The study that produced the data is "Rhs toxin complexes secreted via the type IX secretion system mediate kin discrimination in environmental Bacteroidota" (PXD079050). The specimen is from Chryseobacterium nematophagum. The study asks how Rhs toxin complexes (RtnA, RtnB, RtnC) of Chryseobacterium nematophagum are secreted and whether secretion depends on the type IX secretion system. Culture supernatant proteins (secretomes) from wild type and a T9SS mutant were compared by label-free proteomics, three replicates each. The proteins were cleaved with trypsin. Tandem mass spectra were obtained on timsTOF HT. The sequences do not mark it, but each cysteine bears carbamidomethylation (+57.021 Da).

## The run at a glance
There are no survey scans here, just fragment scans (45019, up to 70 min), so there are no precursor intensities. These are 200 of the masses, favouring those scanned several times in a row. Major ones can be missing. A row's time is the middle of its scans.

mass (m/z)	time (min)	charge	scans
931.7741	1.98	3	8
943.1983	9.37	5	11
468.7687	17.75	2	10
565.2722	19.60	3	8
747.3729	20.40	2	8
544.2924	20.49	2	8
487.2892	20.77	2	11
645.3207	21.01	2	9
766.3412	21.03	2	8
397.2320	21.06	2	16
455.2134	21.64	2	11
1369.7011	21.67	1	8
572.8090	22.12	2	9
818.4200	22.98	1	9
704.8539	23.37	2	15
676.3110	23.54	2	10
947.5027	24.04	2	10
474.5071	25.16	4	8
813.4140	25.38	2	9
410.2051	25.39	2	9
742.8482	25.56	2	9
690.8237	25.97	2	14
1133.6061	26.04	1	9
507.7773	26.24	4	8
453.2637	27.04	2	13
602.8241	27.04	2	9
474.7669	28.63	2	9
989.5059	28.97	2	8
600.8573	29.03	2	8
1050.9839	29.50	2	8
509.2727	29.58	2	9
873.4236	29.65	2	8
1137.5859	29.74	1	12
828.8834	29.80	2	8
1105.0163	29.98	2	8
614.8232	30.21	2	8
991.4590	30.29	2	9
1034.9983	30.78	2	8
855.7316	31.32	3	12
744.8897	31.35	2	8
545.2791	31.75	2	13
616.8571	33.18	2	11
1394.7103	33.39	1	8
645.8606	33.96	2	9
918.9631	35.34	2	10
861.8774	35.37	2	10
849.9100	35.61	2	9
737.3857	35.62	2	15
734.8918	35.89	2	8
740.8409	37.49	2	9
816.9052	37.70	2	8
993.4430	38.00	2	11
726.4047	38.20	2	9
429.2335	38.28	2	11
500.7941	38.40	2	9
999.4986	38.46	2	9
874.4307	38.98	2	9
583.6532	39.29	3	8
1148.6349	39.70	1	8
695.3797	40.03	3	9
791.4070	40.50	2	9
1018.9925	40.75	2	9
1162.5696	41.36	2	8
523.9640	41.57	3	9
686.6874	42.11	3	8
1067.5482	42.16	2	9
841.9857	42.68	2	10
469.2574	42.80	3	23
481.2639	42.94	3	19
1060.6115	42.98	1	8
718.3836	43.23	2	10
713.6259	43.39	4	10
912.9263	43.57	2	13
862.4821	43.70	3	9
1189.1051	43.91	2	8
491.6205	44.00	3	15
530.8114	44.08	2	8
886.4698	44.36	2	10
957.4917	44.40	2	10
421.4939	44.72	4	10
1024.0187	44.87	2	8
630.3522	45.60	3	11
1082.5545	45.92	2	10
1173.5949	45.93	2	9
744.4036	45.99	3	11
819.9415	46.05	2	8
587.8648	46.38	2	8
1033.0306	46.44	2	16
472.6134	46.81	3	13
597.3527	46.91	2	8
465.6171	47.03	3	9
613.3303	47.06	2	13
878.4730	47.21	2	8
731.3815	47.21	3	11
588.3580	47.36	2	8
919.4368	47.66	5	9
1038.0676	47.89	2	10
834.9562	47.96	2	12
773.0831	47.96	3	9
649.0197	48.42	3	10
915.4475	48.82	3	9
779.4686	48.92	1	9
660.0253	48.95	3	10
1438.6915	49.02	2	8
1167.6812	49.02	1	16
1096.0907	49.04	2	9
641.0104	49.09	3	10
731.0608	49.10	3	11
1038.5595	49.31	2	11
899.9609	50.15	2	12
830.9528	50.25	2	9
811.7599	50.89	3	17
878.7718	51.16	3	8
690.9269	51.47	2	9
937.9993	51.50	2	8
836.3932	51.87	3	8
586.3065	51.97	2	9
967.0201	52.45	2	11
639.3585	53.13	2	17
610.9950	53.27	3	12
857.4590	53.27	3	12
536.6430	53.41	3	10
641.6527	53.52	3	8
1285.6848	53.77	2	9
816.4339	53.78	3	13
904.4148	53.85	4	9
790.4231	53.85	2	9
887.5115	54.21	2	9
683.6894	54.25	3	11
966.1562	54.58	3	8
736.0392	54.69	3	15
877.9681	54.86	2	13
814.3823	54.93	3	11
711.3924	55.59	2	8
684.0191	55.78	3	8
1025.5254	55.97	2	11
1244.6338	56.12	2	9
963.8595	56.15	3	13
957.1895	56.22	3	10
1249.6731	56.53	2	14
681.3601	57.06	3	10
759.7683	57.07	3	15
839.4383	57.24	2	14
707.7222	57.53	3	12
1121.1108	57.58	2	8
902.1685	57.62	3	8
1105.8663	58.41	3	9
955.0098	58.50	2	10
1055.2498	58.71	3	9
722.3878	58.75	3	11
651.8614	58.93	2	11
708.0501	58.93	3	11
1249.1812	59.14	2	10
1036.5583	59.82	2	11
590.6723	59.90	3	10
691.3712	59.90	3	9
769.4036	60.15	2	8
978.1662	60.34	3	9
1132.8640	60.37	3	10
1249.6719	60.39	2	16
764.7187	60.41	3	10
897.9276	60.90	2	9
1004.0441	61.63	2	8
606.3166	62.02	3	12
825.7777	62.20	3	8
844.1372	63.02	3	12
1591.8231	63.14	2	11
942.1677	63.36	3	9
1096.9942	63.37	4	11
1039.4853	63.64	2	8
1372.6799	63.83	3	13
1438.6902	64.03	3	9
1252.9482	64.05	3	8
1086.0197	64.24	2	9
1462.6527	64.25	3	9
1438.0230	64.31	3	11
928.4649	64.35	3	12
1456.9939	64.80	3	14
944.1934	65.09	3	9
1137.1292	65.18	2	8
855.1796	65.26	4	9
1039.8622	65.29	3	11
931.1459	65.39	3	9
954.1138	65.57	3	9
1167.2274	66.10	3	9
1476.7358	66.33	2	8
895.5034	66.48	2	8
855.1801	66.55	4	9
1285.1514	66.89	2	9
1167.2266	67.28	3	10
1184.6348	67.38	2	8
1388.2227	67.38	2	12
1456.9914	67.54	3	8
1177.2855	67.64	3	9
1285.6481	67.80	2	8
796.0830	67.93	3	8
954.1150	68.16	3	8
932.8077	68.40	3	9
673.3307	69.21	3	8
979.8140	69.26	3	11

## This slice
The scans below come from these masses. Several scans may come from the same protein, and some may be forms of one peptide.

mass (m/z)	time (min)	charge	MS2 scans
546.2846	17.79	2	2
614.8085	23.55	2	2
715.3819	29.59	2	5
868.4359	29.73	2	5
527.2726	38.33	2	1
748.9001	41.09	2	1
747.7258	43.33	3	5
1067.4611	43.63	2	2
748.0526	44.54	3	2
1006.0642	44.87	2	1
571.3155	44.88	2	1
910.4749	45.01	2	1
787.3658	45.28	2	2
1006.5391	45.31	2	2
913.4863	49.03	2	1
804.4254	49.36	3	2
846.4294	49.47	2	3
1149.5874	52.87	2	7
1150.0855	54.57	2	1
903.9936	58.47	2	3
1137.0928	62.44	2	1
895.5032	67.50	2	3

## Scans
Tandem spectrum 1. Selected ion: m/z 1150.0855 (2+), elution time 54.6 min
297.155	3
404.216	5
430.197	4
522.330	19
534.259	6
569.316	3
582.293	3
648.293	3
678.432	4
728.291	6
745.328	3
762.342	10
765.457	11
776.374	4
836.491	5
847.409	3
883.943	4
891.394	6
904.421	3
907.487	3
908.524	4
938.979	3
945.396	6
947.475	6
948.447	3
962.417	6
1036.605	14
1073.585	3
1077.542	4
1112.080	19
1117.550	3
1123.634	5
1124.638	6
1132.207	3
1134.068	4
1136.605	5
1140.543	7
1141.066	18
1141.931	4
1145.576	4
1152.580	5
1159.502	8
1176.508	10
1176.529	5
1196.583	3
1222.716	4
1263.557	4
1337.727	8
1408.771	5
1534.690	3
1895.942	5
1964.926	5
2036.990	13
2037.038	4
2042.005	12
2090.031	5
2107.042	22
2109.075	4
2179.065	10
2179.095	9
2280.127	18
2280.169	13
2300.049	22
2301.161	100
Ions assigned: 522.33 (y4+); 678.43 (y6+); 765.46 (y7+); 836.49 (y8+); 1036.61 (y10+); 1123.63 (y11+); 1222.72 (y12+); 1337.73 (y13+); 1408.77 (y14+); 2042.01 (y19+); 534.26 (b5+); 648.29 (b6+); 762.34 (b7+); 891.39 (b8+); 962.42 (b9+); 1176.51 (b11+); 1263.56 (b12+); 1534.69 (b15+); 938.98 (y18-H2O++); 745.33 (b7-NH3+); 945.40 (b9-NH3+); 1159.50 (b11-NH3+); 1141.07 (parent-H2O++); 1124.64 (y11+ iso1)
First choice: SGIFENNQ(deam)ADVSSLASGVYLVK (90%) or SGIFENN(deam)QADVSSLASGVYLVK (5%)
Too few site-determining ions to place the modification firmly.
Source protein: T9SS C-terminal target domain-containing protein (D1632_00665, A0A3M7LE75)

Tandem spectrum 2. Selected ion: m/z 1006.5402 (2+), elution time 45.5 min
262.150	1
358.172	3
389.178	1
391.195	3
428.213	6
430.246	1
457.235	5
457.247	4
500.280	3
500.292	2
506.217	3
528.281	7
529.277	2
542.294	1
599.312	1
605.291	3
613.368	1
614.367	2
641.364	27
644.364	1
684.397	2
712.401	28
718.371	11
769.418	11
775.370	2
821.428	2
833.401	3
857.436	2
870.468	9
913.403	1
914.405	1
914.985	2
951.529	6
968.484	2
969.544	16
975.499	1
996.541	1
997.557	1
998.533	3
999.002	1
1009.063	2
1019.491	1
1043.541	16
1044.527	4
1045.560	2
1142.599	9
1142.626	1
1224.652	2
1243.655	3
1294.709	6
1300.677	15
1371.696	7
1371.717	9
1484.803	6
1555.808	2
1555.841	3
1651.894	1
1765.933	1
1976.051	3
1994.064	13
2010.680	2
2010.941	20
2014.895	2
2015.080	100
Ions assigned: 262.15 (y2+); 391.20 (y3+); 506.22 (y4+); 605.29 (y5+); 718.37 (y6+); 833.40 (y7+); 1043.54 (y9+); 1142.60 (y10+); 1243.66 (y11+); 1300.68 (y12+); 1371.72 (y13+); 1484.80 (y14+); 1555.84 (y15+); 358.17 (b4+); 457.24 (b5+); 528.28 (b6+); 641.36 (b7+); 712.40 (b8+); 769.42 (b9+); 870.47 (b10+); 969.54 (b11+); 1294.71 (b14+); 951.53 (b11-H2O+); 500.28 (a6+); 613.37 (a7+)
First choice: GKGDVAIAGTVPLDIVN(deam)ESR (99%)
Source protein: Right-handed parallel beta-helix repeat-containing protein (D1632_18045, A0A3M7L648)

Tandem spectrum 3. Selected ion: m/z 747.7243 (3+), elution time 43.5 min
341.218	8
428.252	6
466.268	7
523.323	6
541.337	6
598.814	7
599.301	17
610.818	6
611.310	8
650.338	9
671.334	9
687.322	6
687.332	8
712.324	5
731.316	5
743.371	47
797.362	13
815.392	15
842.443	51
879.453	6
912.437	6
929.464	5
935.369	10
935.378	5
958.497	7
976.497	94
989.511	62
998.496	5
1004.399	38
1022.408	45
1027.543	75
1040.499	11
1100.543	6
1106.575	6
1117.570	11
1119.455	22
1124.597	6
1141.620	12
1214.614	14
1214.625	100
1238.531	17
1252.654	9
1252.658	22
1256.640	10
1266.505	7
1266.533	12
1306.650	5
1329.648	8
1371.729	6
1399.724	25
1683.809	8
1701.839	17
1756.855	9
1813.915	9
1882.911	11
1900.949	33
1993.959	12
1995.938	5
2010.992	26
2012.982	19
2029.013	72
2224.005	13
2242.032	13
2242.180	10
Ions assigned: 466.27 (y4+); 743.37 (y6+); 842.44 (y7+); 989.51 (y8+); 1117.57 (y9+); 1214.63 (y10+); 1329.65 (y11+); 1813.92 (y15+); 1900.95 (y16+); 2029.01 (y17+); 341.22 (b3+); 428.25 (b4+); 541.34 (b5+); 1027.54 (b9+); 1124.60 (b10+); 1252.65 (b11+); 1399.72 (b12+); 1100.54 (y9-NH3+); 598.81 (y10-H2O++); 599.30 (y10-NH3++); 1683.81 (y14-NH3+); 2010.99 (y17-H2O+); 523.32 (b5-H2O+); 879.45 (b15-H2O++); 1371.73 (a12+)
First choice: VIQSIKNEDPQFVNYFTAK (99%)
Source protein: Right-handed parallel beta-helix repeat-containing protein (D1632_18045, A0A3M7L648)

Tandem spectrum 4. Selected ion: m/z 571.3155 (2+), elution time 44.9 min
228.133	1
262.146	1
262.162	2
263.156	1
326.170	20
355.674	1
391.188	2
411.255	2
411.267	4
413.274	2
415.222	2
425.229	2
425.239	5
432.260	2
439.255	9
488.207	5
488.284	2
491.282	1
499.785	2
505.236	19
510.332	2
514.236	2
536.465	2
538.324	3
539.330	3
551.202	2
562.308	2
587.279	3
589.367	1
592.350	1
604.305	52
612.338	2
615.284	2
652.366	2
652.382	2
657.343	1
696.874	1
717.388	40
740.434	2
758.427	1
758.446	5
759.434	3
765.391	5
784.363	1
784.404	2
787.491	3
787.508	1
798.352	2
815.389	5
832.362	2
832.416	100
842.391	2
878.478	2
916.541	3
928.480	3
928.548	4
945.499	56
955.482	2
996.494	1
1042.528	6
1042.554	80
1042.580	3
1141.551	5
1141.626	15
Ions assigned: 505.24 (y4+); 604.31 (y5+); 717.39 (y6+); 832.42 (y7+); 945.50 (y8+); 1042.55 (y9+); 425.24 (b4+); 538.32 (b5+); 488.21 (y4-NH3+); 587.28 (y5-NH3+); 815.39 (y7-NH3+); 928.48 (y8-NH3+); 510.33 (a5+); 562.31 (parent-H2O++); 1141.63 (parent+); 326.17 (int. PLD); 439.26 (int. PLDI); 652.37 (int. PLDIVN)
First choice: VPLDIVNESR (99%)
Source protein: Right-handed parallel beta-helix repeat-containing protein (D1632_18045, A0A3M7L648)

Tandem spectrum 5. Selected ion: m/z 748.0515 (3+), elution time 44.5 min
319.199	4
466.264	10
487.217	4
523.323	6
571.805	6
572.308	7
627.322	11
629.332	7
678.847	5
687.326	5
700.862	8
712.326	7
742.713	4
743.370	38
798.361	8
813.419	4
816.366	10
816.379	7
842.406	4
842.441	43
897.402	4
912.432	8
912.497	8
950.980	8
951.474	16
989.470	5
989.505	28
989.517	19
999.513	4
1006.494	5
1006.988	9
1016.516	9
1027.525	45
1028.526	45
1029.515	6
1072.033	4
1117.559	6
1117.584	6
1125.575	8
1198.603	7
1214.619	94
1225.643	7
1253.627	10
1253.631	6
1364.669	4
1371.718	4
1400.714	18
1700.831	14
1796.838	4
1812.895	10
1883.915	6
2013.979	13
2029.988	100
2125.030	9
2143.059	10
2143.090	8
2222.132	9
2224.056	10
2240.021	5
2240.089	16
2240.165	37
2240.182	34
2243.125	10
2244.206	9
Against scan 3, this peptide measures about 0.98 Da heavier. Recurring here: scan 3's y4+, y6+, y7+, y8+, y9+ and y10+. Shifted by that mass: scan 3's b9+ to 1028.53, b10+ to 1125.58, b11+ to 1253.63, b12+ to 1400.71, y17+ to 2029.99.
Ions assigned: 319.20 (y3+); 466.26 (y4+); 629.33 (y5+); 743.37 (y6+); 842.44 (y7+); 989.51 (y8+); 1117.56 (y9+); 1214.62 (y10+); 951.47 (y16++); 2029.99 (y17+); 2143.06 (y18+); 1072.03 (y18++); 1028.53 (b9+); 1125.58 (b10+); 1253.63 (b11+); 627.32 (b11++); 1400.71 (b12+); 700.86 (b12++); 842.41 (y14-H2O++); 1883.92 (y16-H2O+); 1006.49 (y17-H2O++); 1006.99 (y17-NH3++); 2125.03 (y18-H2O+); 523.32 (b5-H2O+); 1225.64 (a11+)
First choice: VIQSIKN(deam)EDPQFVNYFTAK (70%) or VIQ(deam)SIKNEDPQFVNYFTAK (20%)
Too few site-determining ions to place the modification firmly.
Source protein: Right-handed parallel beta-helix repeat-containing protein (D1632_18045, A0A3M7L648)

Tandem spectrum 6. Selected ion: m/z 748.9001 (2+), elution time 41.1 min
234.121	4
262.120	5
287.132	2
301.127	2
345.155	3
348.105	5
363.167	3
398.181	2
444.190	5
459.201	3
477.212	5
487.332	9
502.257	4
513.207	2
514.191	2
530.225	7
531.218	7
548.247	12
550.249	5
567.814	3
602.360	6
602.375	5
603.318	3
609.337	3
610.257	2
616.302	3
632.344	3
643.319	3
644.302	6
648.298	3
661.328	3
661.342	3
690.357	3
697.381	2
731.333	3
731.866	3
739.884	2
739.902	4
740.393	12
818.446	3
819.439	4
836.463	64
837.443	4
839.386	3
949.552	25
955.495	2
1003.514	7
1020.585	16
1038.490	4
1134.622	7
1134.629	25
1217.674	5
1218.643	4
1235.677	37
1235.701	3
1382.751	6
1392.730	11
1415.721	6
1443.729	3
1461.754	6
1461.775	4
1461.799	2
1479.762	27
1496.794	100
Ions assigned: 487.33 (y4+); 602.36 (y5+); 836.46 (y7+); 949.55 (y8+); 1020.59 (y9+); 1134.63 (y10+); 567.81 (y10++); 1235.68 (y11+); 1382.75 (y12+); 262.12 (b2+); 363.17 (b3+); 477.21 (b4+); 548.25 (b5+); 661.33 (b6+); 818.45 (y7-H2O+); 819.44 (y7-NH3+); 1217.67 (y11-H2O+); 1218.64 (y11-NH3+); 609.34 (y11-H2O++); 345.16 (b3-H2O+); 459.20 (b4-H2O+); 531.22 (b5-NH3+); 643.32 (b6-H2O+); 644.30 (b6-NH3+); 731.33 (b7-NH3+); 234.12 (a2+); 739.88 (parent-H2O++); 740.39 (parent-NH3++); 1496.79 (parent+)
First choice: NFTNAISFDALRK (99%)
Source protein: T9SS C-terminal target domain-containing protein (D1632_00665, A0A3M7LE75)

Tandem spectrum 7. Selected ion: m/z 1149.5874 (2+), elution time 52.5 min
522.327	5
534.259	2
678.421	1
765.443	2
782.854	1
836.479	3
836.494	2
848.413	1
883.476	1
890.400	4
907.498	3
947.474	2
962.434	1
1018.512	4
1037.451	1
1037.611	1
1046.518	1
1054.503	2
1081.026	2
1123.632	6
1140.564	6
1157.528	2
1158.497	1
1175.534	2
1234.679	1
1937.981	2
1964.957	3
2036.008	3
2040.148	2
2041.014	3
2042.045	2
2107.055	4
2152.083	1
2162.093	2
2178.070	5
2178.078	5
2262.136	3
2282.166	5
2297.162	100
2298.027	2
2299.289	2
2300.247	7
Compared with scan 1, the neutral mass is about 1.00 Da lighter. Recurring here: that scan's b5+, y4+, y6+, y7+, y8+ and y11+. Moved by the same mass: scan 1's b8+ to 890.40, b11+ to 1175.53, y19+ to 2041.01.
Ions assigned: 522.33 (y4+); 678.42 (y6+); 765.44 (y7+); 836.49 (y8+); 1123.63 (y11+); 947.47 (y18++); 2041.01 (y19+); 534.26 (b5+); 890.40 (b8+); 1175.53 (b11+); 2152.08 (b21+); 1157.53 (b11-H2O+); 1158.50 (b11-NH3+); 1140.56 (parent-H2O++)
First choice: SGIFENNQADVSSLASGVYLVK (90%)
Source protein: T9SS C-terminal target domain-containing protein (D1632_00665, A0A3M7LE75)

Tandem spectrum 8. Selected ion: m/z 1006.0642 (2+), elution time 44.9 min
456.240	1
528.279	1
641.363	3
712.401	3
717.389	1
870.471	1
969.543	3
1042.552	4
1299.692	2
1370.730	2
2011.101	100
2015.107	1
Against scan 2, this peptide measures about 0.95 Da lighter. Shared peaks include that scan's b6+, b7+, b8+, b10+ and b11+.
Ions assigned: 717.39 (y6+); 1042.55 (y9+); 1299.69 (y12+); 1370.73 (y13+); 528.28 (b6+); 641.36 (b7+); 712.40 (b8+); 870.47 (b10+); 969.54 (b11+)
First choice: GKGDVAIAGTVPLDIVNESR (90%)
Source protein: Right-handed parallel beta-helix repeat-containing protein (D1632_18045, A0A3M7L648)

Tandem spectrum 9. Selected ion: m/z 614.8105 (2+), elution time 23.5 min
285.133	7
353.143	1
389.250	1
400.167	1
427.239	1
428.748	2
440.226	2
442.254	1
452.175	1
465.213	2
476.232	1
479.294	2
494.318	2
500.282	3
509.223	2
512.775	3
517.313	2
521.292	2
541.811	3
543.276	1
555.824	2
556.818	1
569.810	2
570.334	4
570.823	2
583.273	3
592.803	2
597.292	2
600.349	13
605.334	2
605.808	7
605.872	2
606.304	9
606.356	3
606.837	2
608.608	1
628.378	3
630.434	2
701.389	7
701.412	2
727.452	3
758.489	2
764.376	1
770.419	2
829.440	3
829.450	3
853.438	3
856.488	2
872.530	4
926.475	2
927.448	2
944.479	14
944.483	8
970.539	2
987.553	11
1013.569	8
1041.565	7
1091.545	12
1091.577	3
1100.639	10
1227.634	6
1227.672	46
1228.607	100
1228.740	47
Ions assigned: 600.35 (y6+); 701.39 (y7+); 829.45 (y8+); 944.48 (y9+); 1091.55 (y10+); 285.13 (b2+); 926.48 (y9-H2O+); 927.45 (y9-NH3+); 1228.61 (parent+)
First choice: HFDQTPSIGAR (99%)
Source protein: T9SS C-terminal target domain-containing protein (D1632_00665, A0A3M7LE75)

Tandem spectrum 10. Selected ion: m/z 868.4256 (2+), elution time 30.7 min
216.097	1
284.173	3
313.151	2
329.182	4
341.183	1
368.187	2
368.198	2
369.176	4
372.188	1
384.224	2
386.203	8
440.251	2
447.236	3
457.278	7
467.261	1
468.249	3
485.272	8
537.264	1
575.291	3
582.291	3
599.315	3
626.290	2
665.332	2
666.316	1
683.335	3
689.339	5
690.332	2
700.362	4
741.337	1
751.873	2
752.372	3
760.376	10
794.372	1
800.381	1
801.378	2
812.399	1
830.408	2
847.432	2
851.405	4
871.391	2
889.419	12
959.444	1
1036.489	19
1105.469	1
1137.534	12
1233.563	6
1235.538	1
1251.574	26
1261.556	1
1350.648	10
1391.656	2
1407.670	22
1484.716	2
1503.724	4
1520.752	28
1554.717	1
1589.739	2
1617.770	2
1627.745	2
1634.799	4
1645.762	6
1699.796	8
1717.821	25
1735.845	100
Ions assigned: 284.17 (y2+); 447.24 (y3+); 575.29 (y4+); 689.34 (y5+); 760.38 (y6+); 889.42 (y7+); 1036.49 (y8+); 1137.53 (y9+); 1251.57 (y10+); 626.29 (y10++); 1350.65 (y11+); 1407.67 (y12+); 1520.75 (y13+); 1634.80 (y14+); 216.10 (b2+); 329.18 (b3+); 386.20 (b4+); 485.27 (b5+); 599.32 (b6+); 700.36 (b7+); 847.43 (b8+); 1589.74 (b14+); 1233.56 (y10-H2O+); 1503.72 (y13-NH3+); 751.87 (y13-H2O++); 752.37 (y13-NH3++); 1617.77 (y14-NH3+); 368.20 (b4-H2O+); 369.18 (b4-NH3+); 467.26 (b5-H2O+); 468.25 (b5-NH3+); 582.29 (b6-NH3+); 683.34 (b7-NH3+); 830.41 (b8-NH3+); 959.44 (b9-NH3+); 457.28 (a5+); 1735.85 (parent+); 372.19 (int. GVNT); 384.22 (int. NLGV)
First choice: TNLGVNTFEANQYHK (99%)
Source protein: T9SS C-terminal target domain-containing protein (D1632_00665, A0A3M7LE75)

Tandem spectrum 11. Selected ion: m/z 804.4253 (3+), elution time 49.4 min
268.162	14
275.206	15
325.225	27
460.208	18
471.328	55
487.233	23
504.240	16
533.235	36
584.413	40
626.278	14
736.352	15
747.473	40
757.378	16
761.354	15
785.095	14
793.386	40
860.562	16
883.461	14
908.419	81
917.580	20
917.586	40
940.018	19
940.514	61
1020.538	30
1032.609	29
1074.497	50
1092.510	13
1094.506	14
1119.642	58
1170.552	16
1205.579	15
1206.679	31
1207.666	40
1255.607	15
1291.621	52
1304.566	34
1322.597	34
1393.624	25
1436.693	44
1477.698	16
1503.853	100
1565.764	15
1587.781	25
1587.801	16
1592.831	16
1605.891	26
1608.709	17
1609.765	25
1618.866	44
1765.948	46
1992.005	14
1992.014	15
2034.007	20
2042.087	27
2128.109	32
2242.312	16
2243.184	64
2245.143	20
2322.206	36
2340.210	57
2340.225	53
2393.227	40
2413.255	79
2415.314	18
Ions assigned: 275.21 (y2+); 471.33 (y4+); 584.41 (y5+); 747.47 (y6+); 860.56 (y7+); 917.58 (y8+); 1032.61 (y9+); 1119.64 (y10+); 1206.68 (y11+); 1503.85 (y14+); 1618.87 (y15+); 1765.95 (y16+); 883.46 (y16++); 940.02 (y17++); 2042.09 (y18+); 2243.18 (y20+); 2340.21 (y21+); 533.24 (b5+); 793.39 (b7+); 908.42 (b8+); 1092.51 (b10+); 1205.58 (b11+); 2322.21 (y21-H2O+); 1074.50 (b10-H2O+); 325.23 (int. PVK)
First choice: APNSYIFDPSLSSDGLYIPVKK (99%)
Source protein: T9SS C-terminal target domain-containing protein (D1632_00665, A0A3M7LE75)

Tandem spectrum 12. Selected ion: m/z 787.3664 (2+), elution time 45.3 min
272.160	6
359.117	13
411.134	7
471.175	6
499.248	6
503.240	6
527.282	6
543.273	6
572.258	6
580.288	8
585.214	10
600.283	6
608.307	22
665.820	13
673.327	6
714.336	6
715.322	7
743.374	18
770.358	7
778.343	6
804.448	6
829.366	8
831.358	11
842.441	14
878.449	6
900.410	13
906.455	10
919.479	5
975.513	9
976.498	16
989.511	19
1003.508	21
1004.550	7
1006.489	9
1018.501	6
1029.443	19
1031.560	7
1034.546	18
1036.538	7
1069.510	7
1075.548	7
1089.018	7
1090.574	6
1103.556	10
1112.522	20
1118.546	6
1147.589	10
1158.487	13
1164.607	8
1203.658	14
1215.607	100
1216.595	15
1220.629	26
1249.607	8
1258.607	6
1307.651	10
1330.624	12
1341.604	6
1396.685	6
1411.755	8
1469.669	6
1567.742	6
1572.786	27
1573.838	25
Relative to scan 3, the neutral mass is about 667.43 Da lighter. Shared peaks include scan 3's y6+, y7+ and y8+. Moved by the same mass: that scan's b11+ to 585.21 (b5+ here).
Ions assigned: 743.37 (y6+); 842.44 (y7+); 989.51 (y8+); 1118.55 (y9+); 1215.61 (y10+); 608.31 (y10++); 1330.62 (y11+); 665.82 (y11++); 359.12 (b3+); 585.21 (b5+); 831.36 (b7+); 471.18 (int. EDPQ(deam))
First choice: NEDPQ(deam)FVNYFTAK (99%)
Source protein: Right-handed parallel beta-helix repeat-containing protein (D1632_18045, A0A3M7L648)

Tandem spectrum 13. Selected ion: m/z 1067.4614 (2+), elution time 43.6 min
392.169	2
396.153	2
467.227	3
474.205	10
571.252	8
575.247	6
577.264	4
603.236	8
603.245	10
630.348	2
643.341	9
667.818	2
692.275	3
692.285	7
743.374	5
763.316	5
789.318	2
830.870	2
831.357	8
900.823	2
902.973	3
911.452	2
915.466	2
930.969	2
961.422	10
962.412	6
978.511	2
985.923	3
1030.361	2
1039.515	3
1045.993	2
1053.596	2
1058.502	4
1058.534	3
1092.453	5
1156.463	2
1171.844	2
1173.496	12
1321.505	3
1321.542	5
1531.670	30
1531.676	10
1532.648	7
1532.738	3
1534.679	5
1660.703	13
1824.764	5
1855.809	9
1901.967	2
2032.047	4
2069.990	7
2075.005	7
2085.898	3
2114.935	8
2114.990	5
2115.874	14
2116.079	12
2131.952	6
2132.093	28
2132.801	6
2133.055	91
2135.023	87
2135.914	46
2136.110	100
Ions assigned: 392.17 (y3+); 692.28 (y6+); 763.32 (y7+); 961.42 (y9+); 1092.45 (y10+); 1321.54 (y12+); 1531.67 (y14+); 1660.70 (y15+); 830.87 (y15++); 985.92 (y17++); 474.21 (b3+); 603.25 (b4+); 1173.50 (b9+); 1156.46 (b9-NH3+); 575.25 (a4+)
First choice: YFYEPLDNMPTADANGCR (99%)
Source protein: T9SS C-terminal target domain-containing protein (D1632_00665, A0A3M7LE75)

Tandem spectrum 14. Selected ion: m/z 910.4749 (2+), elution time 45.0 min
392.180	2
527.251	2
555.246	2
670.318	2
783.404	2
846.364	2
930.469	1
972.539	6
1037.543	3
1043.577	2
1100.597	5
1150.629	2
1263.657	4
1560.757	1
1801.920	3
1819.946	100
Ions assigned: 1037.54 (y9+); 1150.63 (y10+); 670.32 (b5+); 783.40 (b6+); 930.47 (b7+); 1560.76 (b13+); 1819.95 (parent+)
First choice: KYSYQIFNMSGQIIK (90%)
Source protein: T9SS C-terminal target domain-containing protein (D1632_00665, A0A3M7LE75)

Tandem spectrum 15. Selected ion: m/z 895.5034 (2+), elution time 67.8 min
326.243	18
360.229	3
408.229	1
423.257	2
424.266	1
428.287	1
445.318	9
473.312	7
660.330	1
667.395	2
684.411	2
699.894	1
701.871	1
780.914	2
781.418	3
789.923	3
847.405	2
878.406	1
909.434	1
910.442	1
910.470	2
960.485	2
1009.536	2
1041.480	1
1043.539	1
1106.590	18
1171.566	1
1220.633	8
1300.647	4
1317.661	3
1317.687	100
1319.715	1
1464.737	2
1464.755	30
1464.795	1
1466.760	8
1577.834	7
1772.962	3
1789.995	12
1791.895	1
Ions assigned: 423.26 (y3+); 910.47 (y7+); 1009.54 (y8+); 1106.59 (y9+); 1220.63 (y10+); 1317.69 (y11+); 1464.76 (y12+); 1577.83 (y13+); 326.24 (b3+); 473.31 (b4+); 684.41 (b6+); 780.91 (y13-NH3++); 445.32 (a4+); 1790.00 (parent+); 360.23 (int. VLF); 781.42 (y13-NH3++ iso1)
First choice: IVLFPNPVENMLYIK (99%)
Source protein: T9SS C-terminal target domain-containing protein (D1632_00665, A0A3M7LE75)

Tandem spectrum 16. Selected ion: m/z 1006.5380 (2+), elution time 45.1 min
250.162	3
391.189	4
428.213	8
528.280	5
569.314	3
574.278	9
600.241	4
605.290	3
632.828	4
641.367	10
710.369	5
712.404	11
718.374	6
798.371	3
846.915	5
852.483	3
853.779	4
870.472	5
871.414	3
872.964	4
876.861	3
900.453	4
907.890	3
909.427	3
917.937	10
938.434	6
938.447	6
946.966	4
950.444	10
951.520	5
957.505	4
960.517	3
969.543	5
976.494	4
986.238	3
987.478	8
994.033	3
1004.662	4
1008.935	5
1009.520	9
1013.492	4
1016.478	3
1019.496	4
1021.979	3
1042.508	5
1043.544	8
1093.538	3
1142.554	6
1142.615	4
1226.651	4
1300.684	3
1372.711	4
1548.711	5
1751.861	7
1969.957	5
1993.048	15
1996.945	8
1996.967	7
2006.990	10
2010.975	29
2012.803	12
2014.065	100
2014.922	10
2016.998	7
The same precursor as scan 2 and at about the same time. Shared peaks include scan 2's b8+, b10+, b11+, y5+, y6+, y9+, y10+ and y12+.
Ions assigned: 605.29 (y5+); 718.37 (y6+); 1043.54 (y9+); 1142.62 (y10+); 1300.68 (y12+); 528.28 (b6+); 641.37 (b7+); 712.40 (b8+); 870.47 (b10+); 969.54 (b11+)
First choice: GKGDVAIAGTVPLDIVN(deam)ESR (85%) or something else (15%)
Source protein: Right-handed parallel beta-helix repeat-containing protein (D1632_18045, A0A3M7L648)

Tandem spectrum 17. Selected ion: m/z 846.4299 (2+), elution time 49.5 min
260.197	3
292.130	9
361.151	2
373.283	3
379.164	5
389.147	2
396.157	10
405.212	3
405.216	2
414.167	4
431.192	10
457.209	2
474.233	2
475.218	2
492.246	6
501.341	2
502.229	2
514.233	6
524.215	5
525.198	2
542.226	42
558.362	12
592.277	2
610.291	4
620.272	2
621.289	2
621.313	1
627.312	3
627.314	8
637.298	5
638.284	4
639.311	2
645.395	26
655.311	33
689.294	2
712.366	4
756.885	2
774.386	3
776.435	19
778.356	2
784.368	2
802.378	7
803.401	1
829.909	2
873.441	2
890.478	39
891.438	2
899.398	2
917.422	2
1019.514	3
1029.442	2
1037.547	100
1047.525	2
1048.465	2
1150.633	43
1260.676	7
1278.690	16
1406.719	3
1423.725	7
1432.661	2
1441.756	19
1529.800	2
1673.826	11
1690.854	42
Compared with scan 14, the neutral mass is about 128.09 Da lighter. Shared peaks include scan 14's y9+ and y10+. Moved by the same mass: that scan's b5+ to 542.23 (b4+ here), b6+ to 655.31 (b5+ here), b7+ to 802.38 (b6+ here), b13+ to 1432.66 (b12+ here).
Ions assigned: 260.20 (y2+); 373.28 (y3+); 501.34 (y4+); 558.36 (y5+); 645.40 (y6+); 776.44 (y7+); 890.48 (y8+); 1037.55 (y9+); 1150.63 (y10+); 1278.69 (y11+); 1441.76 (y12+); 414.17 (b3+); 542.23 (b4+); 655.31 (b5+); 802.38 (b6+); 1432.66 (b12+); 1260.68 (y11-H2O+); 396.16 (b3-H2O+); 524.22 (b4-H2O+); 525.20 (b4-NH3+); 637.30 (b5-H2O+); 638.28 (b5-NH3+); 784.37 (b6-H2O+); 899.40 (b7-NH3+); 514.23 (a4+); 627.31 (a5+); 774.39 (a6+); 292.13 (int. YQ); 361.15 (int. SYQ-H2O); 379.16 (int. SYQ); 405.21 (int. YQI); 492.25 (int. SYQI)
First choice: YSYQIFNMSGQIIK (99%)
Source protein: T9SS C-terminal target domain-containing protein (D1632_00665, A0A3M7LE75)

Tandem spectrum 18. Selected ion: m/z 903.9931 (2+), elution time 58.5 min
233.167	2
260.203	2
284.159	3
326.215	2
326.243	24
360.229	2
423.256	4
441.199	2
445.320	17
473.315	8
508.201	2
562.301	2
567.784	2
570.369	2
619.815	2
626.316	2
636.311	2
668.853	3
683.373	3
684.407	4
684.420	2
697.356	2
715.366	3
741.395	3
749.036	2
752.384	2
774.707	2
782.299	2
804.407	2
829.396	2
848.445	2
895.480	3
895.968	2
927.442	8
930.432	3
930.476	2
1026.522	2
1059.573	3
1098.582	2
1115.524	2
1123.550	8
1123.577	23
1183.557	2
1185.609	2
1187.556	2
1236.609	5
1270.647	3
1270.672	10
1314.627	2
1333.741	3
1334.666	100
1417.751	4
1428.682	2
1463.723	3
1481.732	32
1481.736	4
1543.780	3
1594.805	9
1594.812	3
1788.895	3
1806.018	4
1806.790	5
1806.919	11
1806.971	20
Relative to scan 15, this peptide measures about 16.98 Da heavier. Shared peaks include scan 15's b3+, b4+, b6+ and y3+. Moved by the same mass: scan 15's y7+ to 927.44, y8+ to 1026.52, y9+ to 1123.58, y11+ to 1334.67, y12+ to 1481.74.
Ions assigned: 423.26 (y3+); 683.37 (y5+); 927.44 (y7+); 1026.52 (y8+); 1123.58 (y9+); 1334.67 (y11+); 1481.74 (y12+); 1594.81 (y13+); 326.24 (b3+); 473.32 (b4+); 570.37 (b5+); 684.41 (b6+); 1059.57 (y9-CH4SO+); 1270.67 (y11-CH4SO+); 1463.72 (y12-H2O+); 445.32 (a4+); 895.48 (parent-NH3++); 1806.97 (parent+); 360.23 (int. VLF); 441.20 (int. PVEN(deam))
First choice: IVLFPNPVEN(deam)M(ox)LYIK (95%)
Source protein: T9SS C-terminal target domain-containing protein (D1632_00665, A0A3M7LE75)

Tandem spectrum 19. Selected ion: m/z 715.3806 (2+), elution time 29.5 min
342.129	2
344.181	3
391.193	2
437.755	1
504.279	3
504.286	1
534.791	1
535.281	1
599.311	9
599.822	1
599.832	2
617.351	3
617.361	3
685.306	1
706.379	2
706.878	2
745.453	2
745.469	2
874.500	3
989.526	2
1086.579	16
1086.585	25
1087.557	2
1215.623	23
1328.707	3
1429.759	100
Ions assigned: 391.19 (y3+); 504.28 (y4+); 617.36 (y5+); 745.45 (y6+); 874.50 (y7+); 437.76 (y7++); 989.53 (y8+); 1086.58 (y9+); 1215.62 (y10+); 1328.71 (y11+); 344.18 (b3+); 685.31 (b6+); 534.79 (y9-H2O++); 535.28 (y9-NH3++); 599.31 (y10-H2O++); 706.38 (parent-H2O++); 1429.76 (parent+); 342.13 (int. EPD); 706.88 (parent-H2O++ iso1)
First choice: TIEPDEKIITDR (99%)
Source protein: T9SS C-terminal target domain-containing protein (D1632_00665, A0A3M7LE75)

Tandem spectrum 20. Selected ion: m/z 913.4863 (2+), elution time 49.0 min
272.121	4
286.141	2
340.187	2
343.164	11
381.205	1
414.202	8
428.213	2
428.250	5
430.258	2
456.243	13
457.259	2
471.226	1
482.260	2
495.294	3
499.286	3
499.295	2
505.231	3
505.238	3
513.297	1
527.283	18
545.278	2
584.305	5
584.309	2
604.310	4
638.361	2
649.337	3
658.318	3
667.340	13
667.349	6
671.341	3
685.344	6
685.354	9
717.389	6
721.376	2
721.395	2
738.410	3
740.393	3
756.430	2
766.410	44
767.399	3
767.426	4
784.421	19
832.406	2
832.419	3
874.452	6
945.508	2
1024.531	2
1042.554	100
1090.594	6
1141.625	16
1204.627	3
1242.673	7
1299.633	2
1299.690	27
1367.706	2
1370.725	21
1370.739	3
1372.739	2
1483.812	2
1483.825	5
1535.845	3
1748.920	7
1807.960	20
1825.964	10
Against scan 8, this peptide measures about 185.16 Da lighter. Recurring here: that scan's y6+, y9+, y12+ and y13+.
Ions assigned: 505.24 (y4+); 604.31 (y5+); 717.39 (y6+); 832.42 (y7+); 945.51 (y8+); 1042.55 (y9+); 1141.63 (y10+); 1242.67 (y11+); 1299.69 (y12+); 1370.73 (y13+); 1483.81 (y14+); 272.12 (b3+); 343.16 (b4+); 456.24 (b5+); 527.28 (b6+); 584.31 (b7+); 685.35 (b8+); 784.42 (b9+); 1024.53 (y9-H2O+); 667.34 (b8-H2O+); 766.41 (b9-H2O+); 428.25 (a5+); 499.29 (a6+); 756.43 (a9+); 1825.96 (parent+); 286.14 (int. DVA)
First choice: GDVAIAGTVPLDIVNESR (99%)
Source protein: Right-handed parallel beta-helix repeat-containing protein (D1632_18045, A0A3M7L648)

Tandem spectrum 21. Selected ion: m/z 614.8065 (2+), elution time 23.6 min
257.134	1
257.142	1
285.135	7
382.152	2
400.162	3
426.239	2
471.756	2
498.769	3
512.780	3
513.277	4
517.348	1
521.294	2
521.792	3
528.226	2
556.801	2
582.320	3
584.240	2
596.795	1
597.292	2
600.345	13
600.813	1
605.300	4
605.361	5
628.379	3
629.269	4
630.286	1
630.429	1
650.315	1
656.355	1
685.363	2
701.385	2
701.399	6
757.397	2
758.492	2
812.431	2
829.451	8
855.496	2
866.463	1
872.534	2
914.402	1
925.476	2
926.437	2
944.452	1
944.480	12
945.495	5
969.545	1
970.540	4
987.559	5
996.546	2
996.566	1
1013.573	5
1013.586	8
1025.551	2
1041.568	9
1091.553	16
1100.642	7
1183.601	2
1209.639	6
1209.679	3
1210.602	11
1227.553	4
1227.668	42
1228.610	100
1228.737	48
Same precursor as scan 9 and at about the same time. Recurring here: scan 9's b2+, y6+, y7+, y8+, y9+ and y10+.
Ions assigned: 600.35 (y6+); 701.40 (y7+); 829.45 (y8+); 944.48 (y9+); 1091.55 (y10+); 285.14 (b2+); 400.16 (b3+); 528.23 (b4+); 629.27 (b5+); 926.44 (b8+); 812.43 (y8-NH3+); 382.15 (b3-H2O+); 257.14 (a2+); 1228.61 (parent+)
First choice: HFDQTPSIGAR (99%)
Source protein: T9SS C-terminal target domain-containing protein (D1632_00665, A0A3M7LE75)

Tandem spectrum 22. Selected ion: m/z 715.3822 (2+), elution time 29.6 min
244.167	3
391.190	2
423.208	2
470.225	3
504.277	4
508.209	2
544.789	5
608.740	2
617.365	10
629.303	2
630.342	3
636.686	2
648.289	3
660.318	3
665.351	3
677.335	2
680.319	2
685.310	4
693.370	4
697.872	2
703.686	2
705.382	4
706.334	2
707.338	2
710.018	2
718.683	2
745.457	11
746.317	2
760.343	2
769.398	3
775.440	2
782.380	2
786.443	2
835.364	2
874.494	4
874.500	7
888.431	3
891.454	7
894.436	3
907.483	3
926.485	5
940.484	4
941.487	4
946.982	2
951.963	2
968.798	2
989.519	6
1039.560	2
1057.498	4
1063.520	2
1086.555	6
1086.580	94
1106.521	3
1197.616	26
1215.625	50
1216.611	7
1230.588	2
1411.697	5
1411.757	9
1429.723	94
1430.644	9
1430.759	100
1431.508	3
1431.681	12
The same precursor as scan 19 and at about the same time. Shared peaks include scan 19's y3+, y4+, y5+, y6+, y7+, y8+, y9+ and y10+.
Ions assigned: 391.19 (y3+); 504.28 (y4+); 617.37 (y5+); 745.46 (y6+); 874.50 (y7+); 989.52 (y8+); 1086.58 (y9+); 1215.63 (y10+); 685.31 (b6+); 926.49 (b8+); 1039.56 (b9+); 1197.62 (y10-H2O+); 470.23 (int. PDEK)
First choice: TIEPDEKIITDR (99%)
Source protein: T9SS C-terminal target domain-containing protein (D1632_00665, A0A3M7LE75)

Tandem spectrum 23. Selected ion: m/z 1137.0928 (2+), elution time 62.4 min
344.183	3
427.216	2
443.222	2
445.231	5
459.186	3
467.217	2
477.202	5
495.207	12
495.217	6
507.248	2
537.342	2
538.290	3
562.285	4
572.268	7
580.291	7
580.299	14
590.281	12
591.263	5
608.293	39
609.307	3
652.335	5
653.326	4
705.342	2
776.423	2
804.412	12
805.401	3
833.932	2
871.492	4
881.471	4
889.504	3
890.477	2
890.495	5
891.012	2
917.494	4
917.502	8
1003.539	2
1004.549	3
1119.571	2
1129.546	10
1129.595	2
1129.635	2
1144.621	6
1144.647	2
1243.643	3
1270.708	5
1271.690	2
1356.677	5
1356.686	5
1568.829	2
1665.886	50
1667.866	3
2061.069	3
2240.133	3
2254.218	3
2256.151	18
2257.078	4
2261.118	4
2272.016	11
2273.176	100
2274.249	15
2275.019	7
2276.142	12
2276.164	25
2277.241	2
Ions assigned: 538.29 (y4+); 652.34 (y5+); 1129.55 (y9+); 1356.68 (y11+); 1568.83 (y13+); 1665.89 (y14+); 495.21 (b4+); 608.29 (b5+); 705.34 (b6+); 804.41 (b7+); 917.50 (b8+); 1144.62 (b10+); 881.47 (y15-NH3++); 477.20 (b4-H2O+); 590.28 (b5-H2O+); 580.30 (a5+); 776.42 (a7+); 889.50 (a8+); 2273.18 (parent+); 344.18 (int. TEL); 443.22 (int. NITN); 445.23 (int. TTEL); 537.34 (int. PVLNI)
First choice: YTTELPVLNITNYVNYVEK (90%)
Source protein: T9SS C-terminal target domain-containing protein (D1632_00665, A0A3M7LE75)

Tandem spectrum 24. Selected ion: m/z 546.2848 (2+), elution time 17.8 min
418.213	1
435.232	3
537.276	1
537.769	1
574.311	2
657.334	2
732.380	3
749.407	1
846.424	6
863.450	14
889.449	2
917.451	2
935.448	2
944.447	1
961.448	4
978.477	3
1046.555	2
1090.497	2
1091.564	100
Ions assigned: 435.23 (y3+); 749.41 (y6+); 863.45 (y7+); 978.48 (y8+); 657.33 (b6+); 917.45 (b8+); 418.21 (y3-NH3+); 574.31 (y4-NH3+); 732.38 (y6-NH3+); 846.42 (y7-NH3+); 961.45 (y8-NH3+); 889.45 (a8+); 537.28 (parent-H2O++); 537.77 (parent-NH3++); 1091.56 (parent+)
First choice: IDNSARPYR (99%)
Source protein: T9SS C-terminal target domain-containing protein (D1632_00665, A0A3M7LE75)

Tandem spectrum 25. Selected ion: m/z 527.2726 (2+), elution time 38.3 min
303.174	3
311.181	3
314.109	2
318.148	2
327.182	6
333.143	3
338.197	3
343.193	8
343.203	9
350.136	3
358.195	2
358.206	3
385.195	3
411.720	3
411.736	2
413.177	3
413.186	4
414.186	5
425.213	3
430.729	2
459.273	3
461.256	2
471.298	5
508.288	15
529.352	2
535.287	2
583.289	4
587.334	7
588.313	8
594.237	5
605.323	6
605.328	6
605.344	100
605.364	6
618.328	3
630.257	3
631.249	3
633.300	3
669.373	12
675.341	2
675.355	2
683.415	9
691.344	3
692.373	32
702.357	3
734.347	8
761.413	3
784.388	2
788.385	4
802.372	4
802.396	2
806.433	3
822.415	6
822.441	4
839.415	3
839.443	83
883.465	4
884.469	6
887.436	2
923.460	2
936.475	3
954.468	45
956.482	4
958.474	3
Ions assigned: 508.29 (y4+); 605.34 (y5+); 303.17 (y5++); 692.37 (y6+); 839.44 (y7+); 954.47 (y8+); 588.31 (y5-NH3+); 675.34 (y6-NH3+); 822.42 (y7-NH3+); 350.14 (int. DFS)
First choice: VDFSPYGLR (99%)
Source protein: T9SS C-terminal target domain-containing protein (D1632_00665, A0A3M7LE75)

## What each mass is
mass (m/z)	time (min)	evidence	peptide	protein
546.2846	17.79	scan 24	IDNSARPYR	T9SS C-terminal target domain-containing protein (A0A3M7LE75)
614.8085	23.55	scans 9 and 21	HFDQTPSIGAR	T9SS C-terminal target domain-containing protein (A0A3M7LE75)
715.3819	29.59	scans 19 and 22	TIEPDEKIITDR	T9SS C-terminal target domain-containing protein (A0A3M7LE75)
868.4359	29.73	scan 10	TNLGVNTFEANQYHK	T9SS C-terminal target domain-containing protein (A0A3M7LE75)
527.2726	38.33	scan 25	VDFSPYGLR	T9SS C-terminal target domain-containing protein (A0A3M7LE75)
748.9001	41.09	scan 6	NFTNAISFDALRK	T9SS C-terminal target domain-containing protein (A0A3M7LE75)
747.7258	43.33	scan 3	VIQSIKNEDPQFVNYFTAK	Right-handed parallel beta-helix repeat-containing protein (A0A3M7L648)
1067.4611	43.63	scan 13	YFYEPLDNMPTADANGCR	T9SS C-terminal target domain-containing protein (A0A3M7LE75)
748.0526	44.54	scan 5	VIQSIKN(deam)EDPQFVNYFTAK (site uncertain)	Right-handed parallel beta-helix repeat-containing protein (A0A3M7L648)
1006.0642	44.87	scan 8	GKGDVAIAGTVPLDIVNESR	Right-handed parallel beta-helix repeat-containing protein (A0A3M7L648)
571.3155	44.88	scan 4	VPLDIVNESR	Right-handed parallel beta-helix repeat-containing protein (A0A3M7L648)
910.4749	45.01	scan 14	KYSYQIFNMSGQIIK	T9SS C-terminal target domain-containing protein (A0A3M7LE75)
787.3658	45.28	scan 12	NEDPQ(deam)FVNYFTAK	Right-handed parallel beta-helix repeat-containing protein (A0A3M7L648)
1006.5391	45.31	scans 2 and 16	GKGDVAIAGTVPLDIVN(deam)ESR	Right-handed parallel beta-helix repeat-containing protein (A0A3M7L648)
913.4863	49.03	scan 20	GDVAIAGTVPLDIVNESR	Right-handed parallel beta-helix repeat-containing protein (A0A3M7L648)
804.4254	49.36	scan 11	APNSYIFDPSLSSDGLYIPVKK	T9SS C-terminal target domain-containing protein (A0A3M7LE75)
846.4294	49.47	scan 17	YSYQIFNMSGQIIK	T9SS C-terminal target domain-containing protein (A0A3M7LE75)
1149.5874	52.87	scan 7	SGIFENNQADVSSLASGVYLVK	T9SS C-terminal target domain-containing protein (A0A3M7LE75)
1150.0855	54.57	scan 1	SGIFENNQ(deam)ADVSSLASGVYLVK (site uncertain)	T9SS C-terminal target domain-containing protein (A0A3M7LE75)
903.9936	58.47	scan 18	IVLFPNPVEN(deam)M(ox)LYIK	T9SS C-terminal target domain-containing protein (A0A3M7LE75)
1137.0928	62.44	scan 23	YTTELPVLNITNYVNYVEK	T9SS C-terminal target domain-containing protein (A0A3M7LE75)
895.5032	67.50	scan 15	IVLFPNPVENMLYIK	T9SS C-terminal target domain-containing protein (A0A3M7LE75)

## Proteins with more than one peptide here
- Scans 1, 6, 7, 9, 10, 11, 13, 14, 15, 17, 18, 19, 21, 22, 23, 24 and 25: 13 peptides of T9SS C-terminal target domain-containing protein (D1632_00665, A0A3M7LE75). These scans cover residues 84-105, 283-295, 374-382, 415-438, 505-515, 540-557, 709-727, 1084-1110 and 1116-1152 of its 1164 residues.
- Scans 2, 3, 4, 5, 8, 12, 16 and 20: 5 peptides of Right-handed parallel beta-helix repeat-containing protein (D1632_18045, A0A3M7L648). These scans cover residues 409-427 and 440-459 of its 469 residues.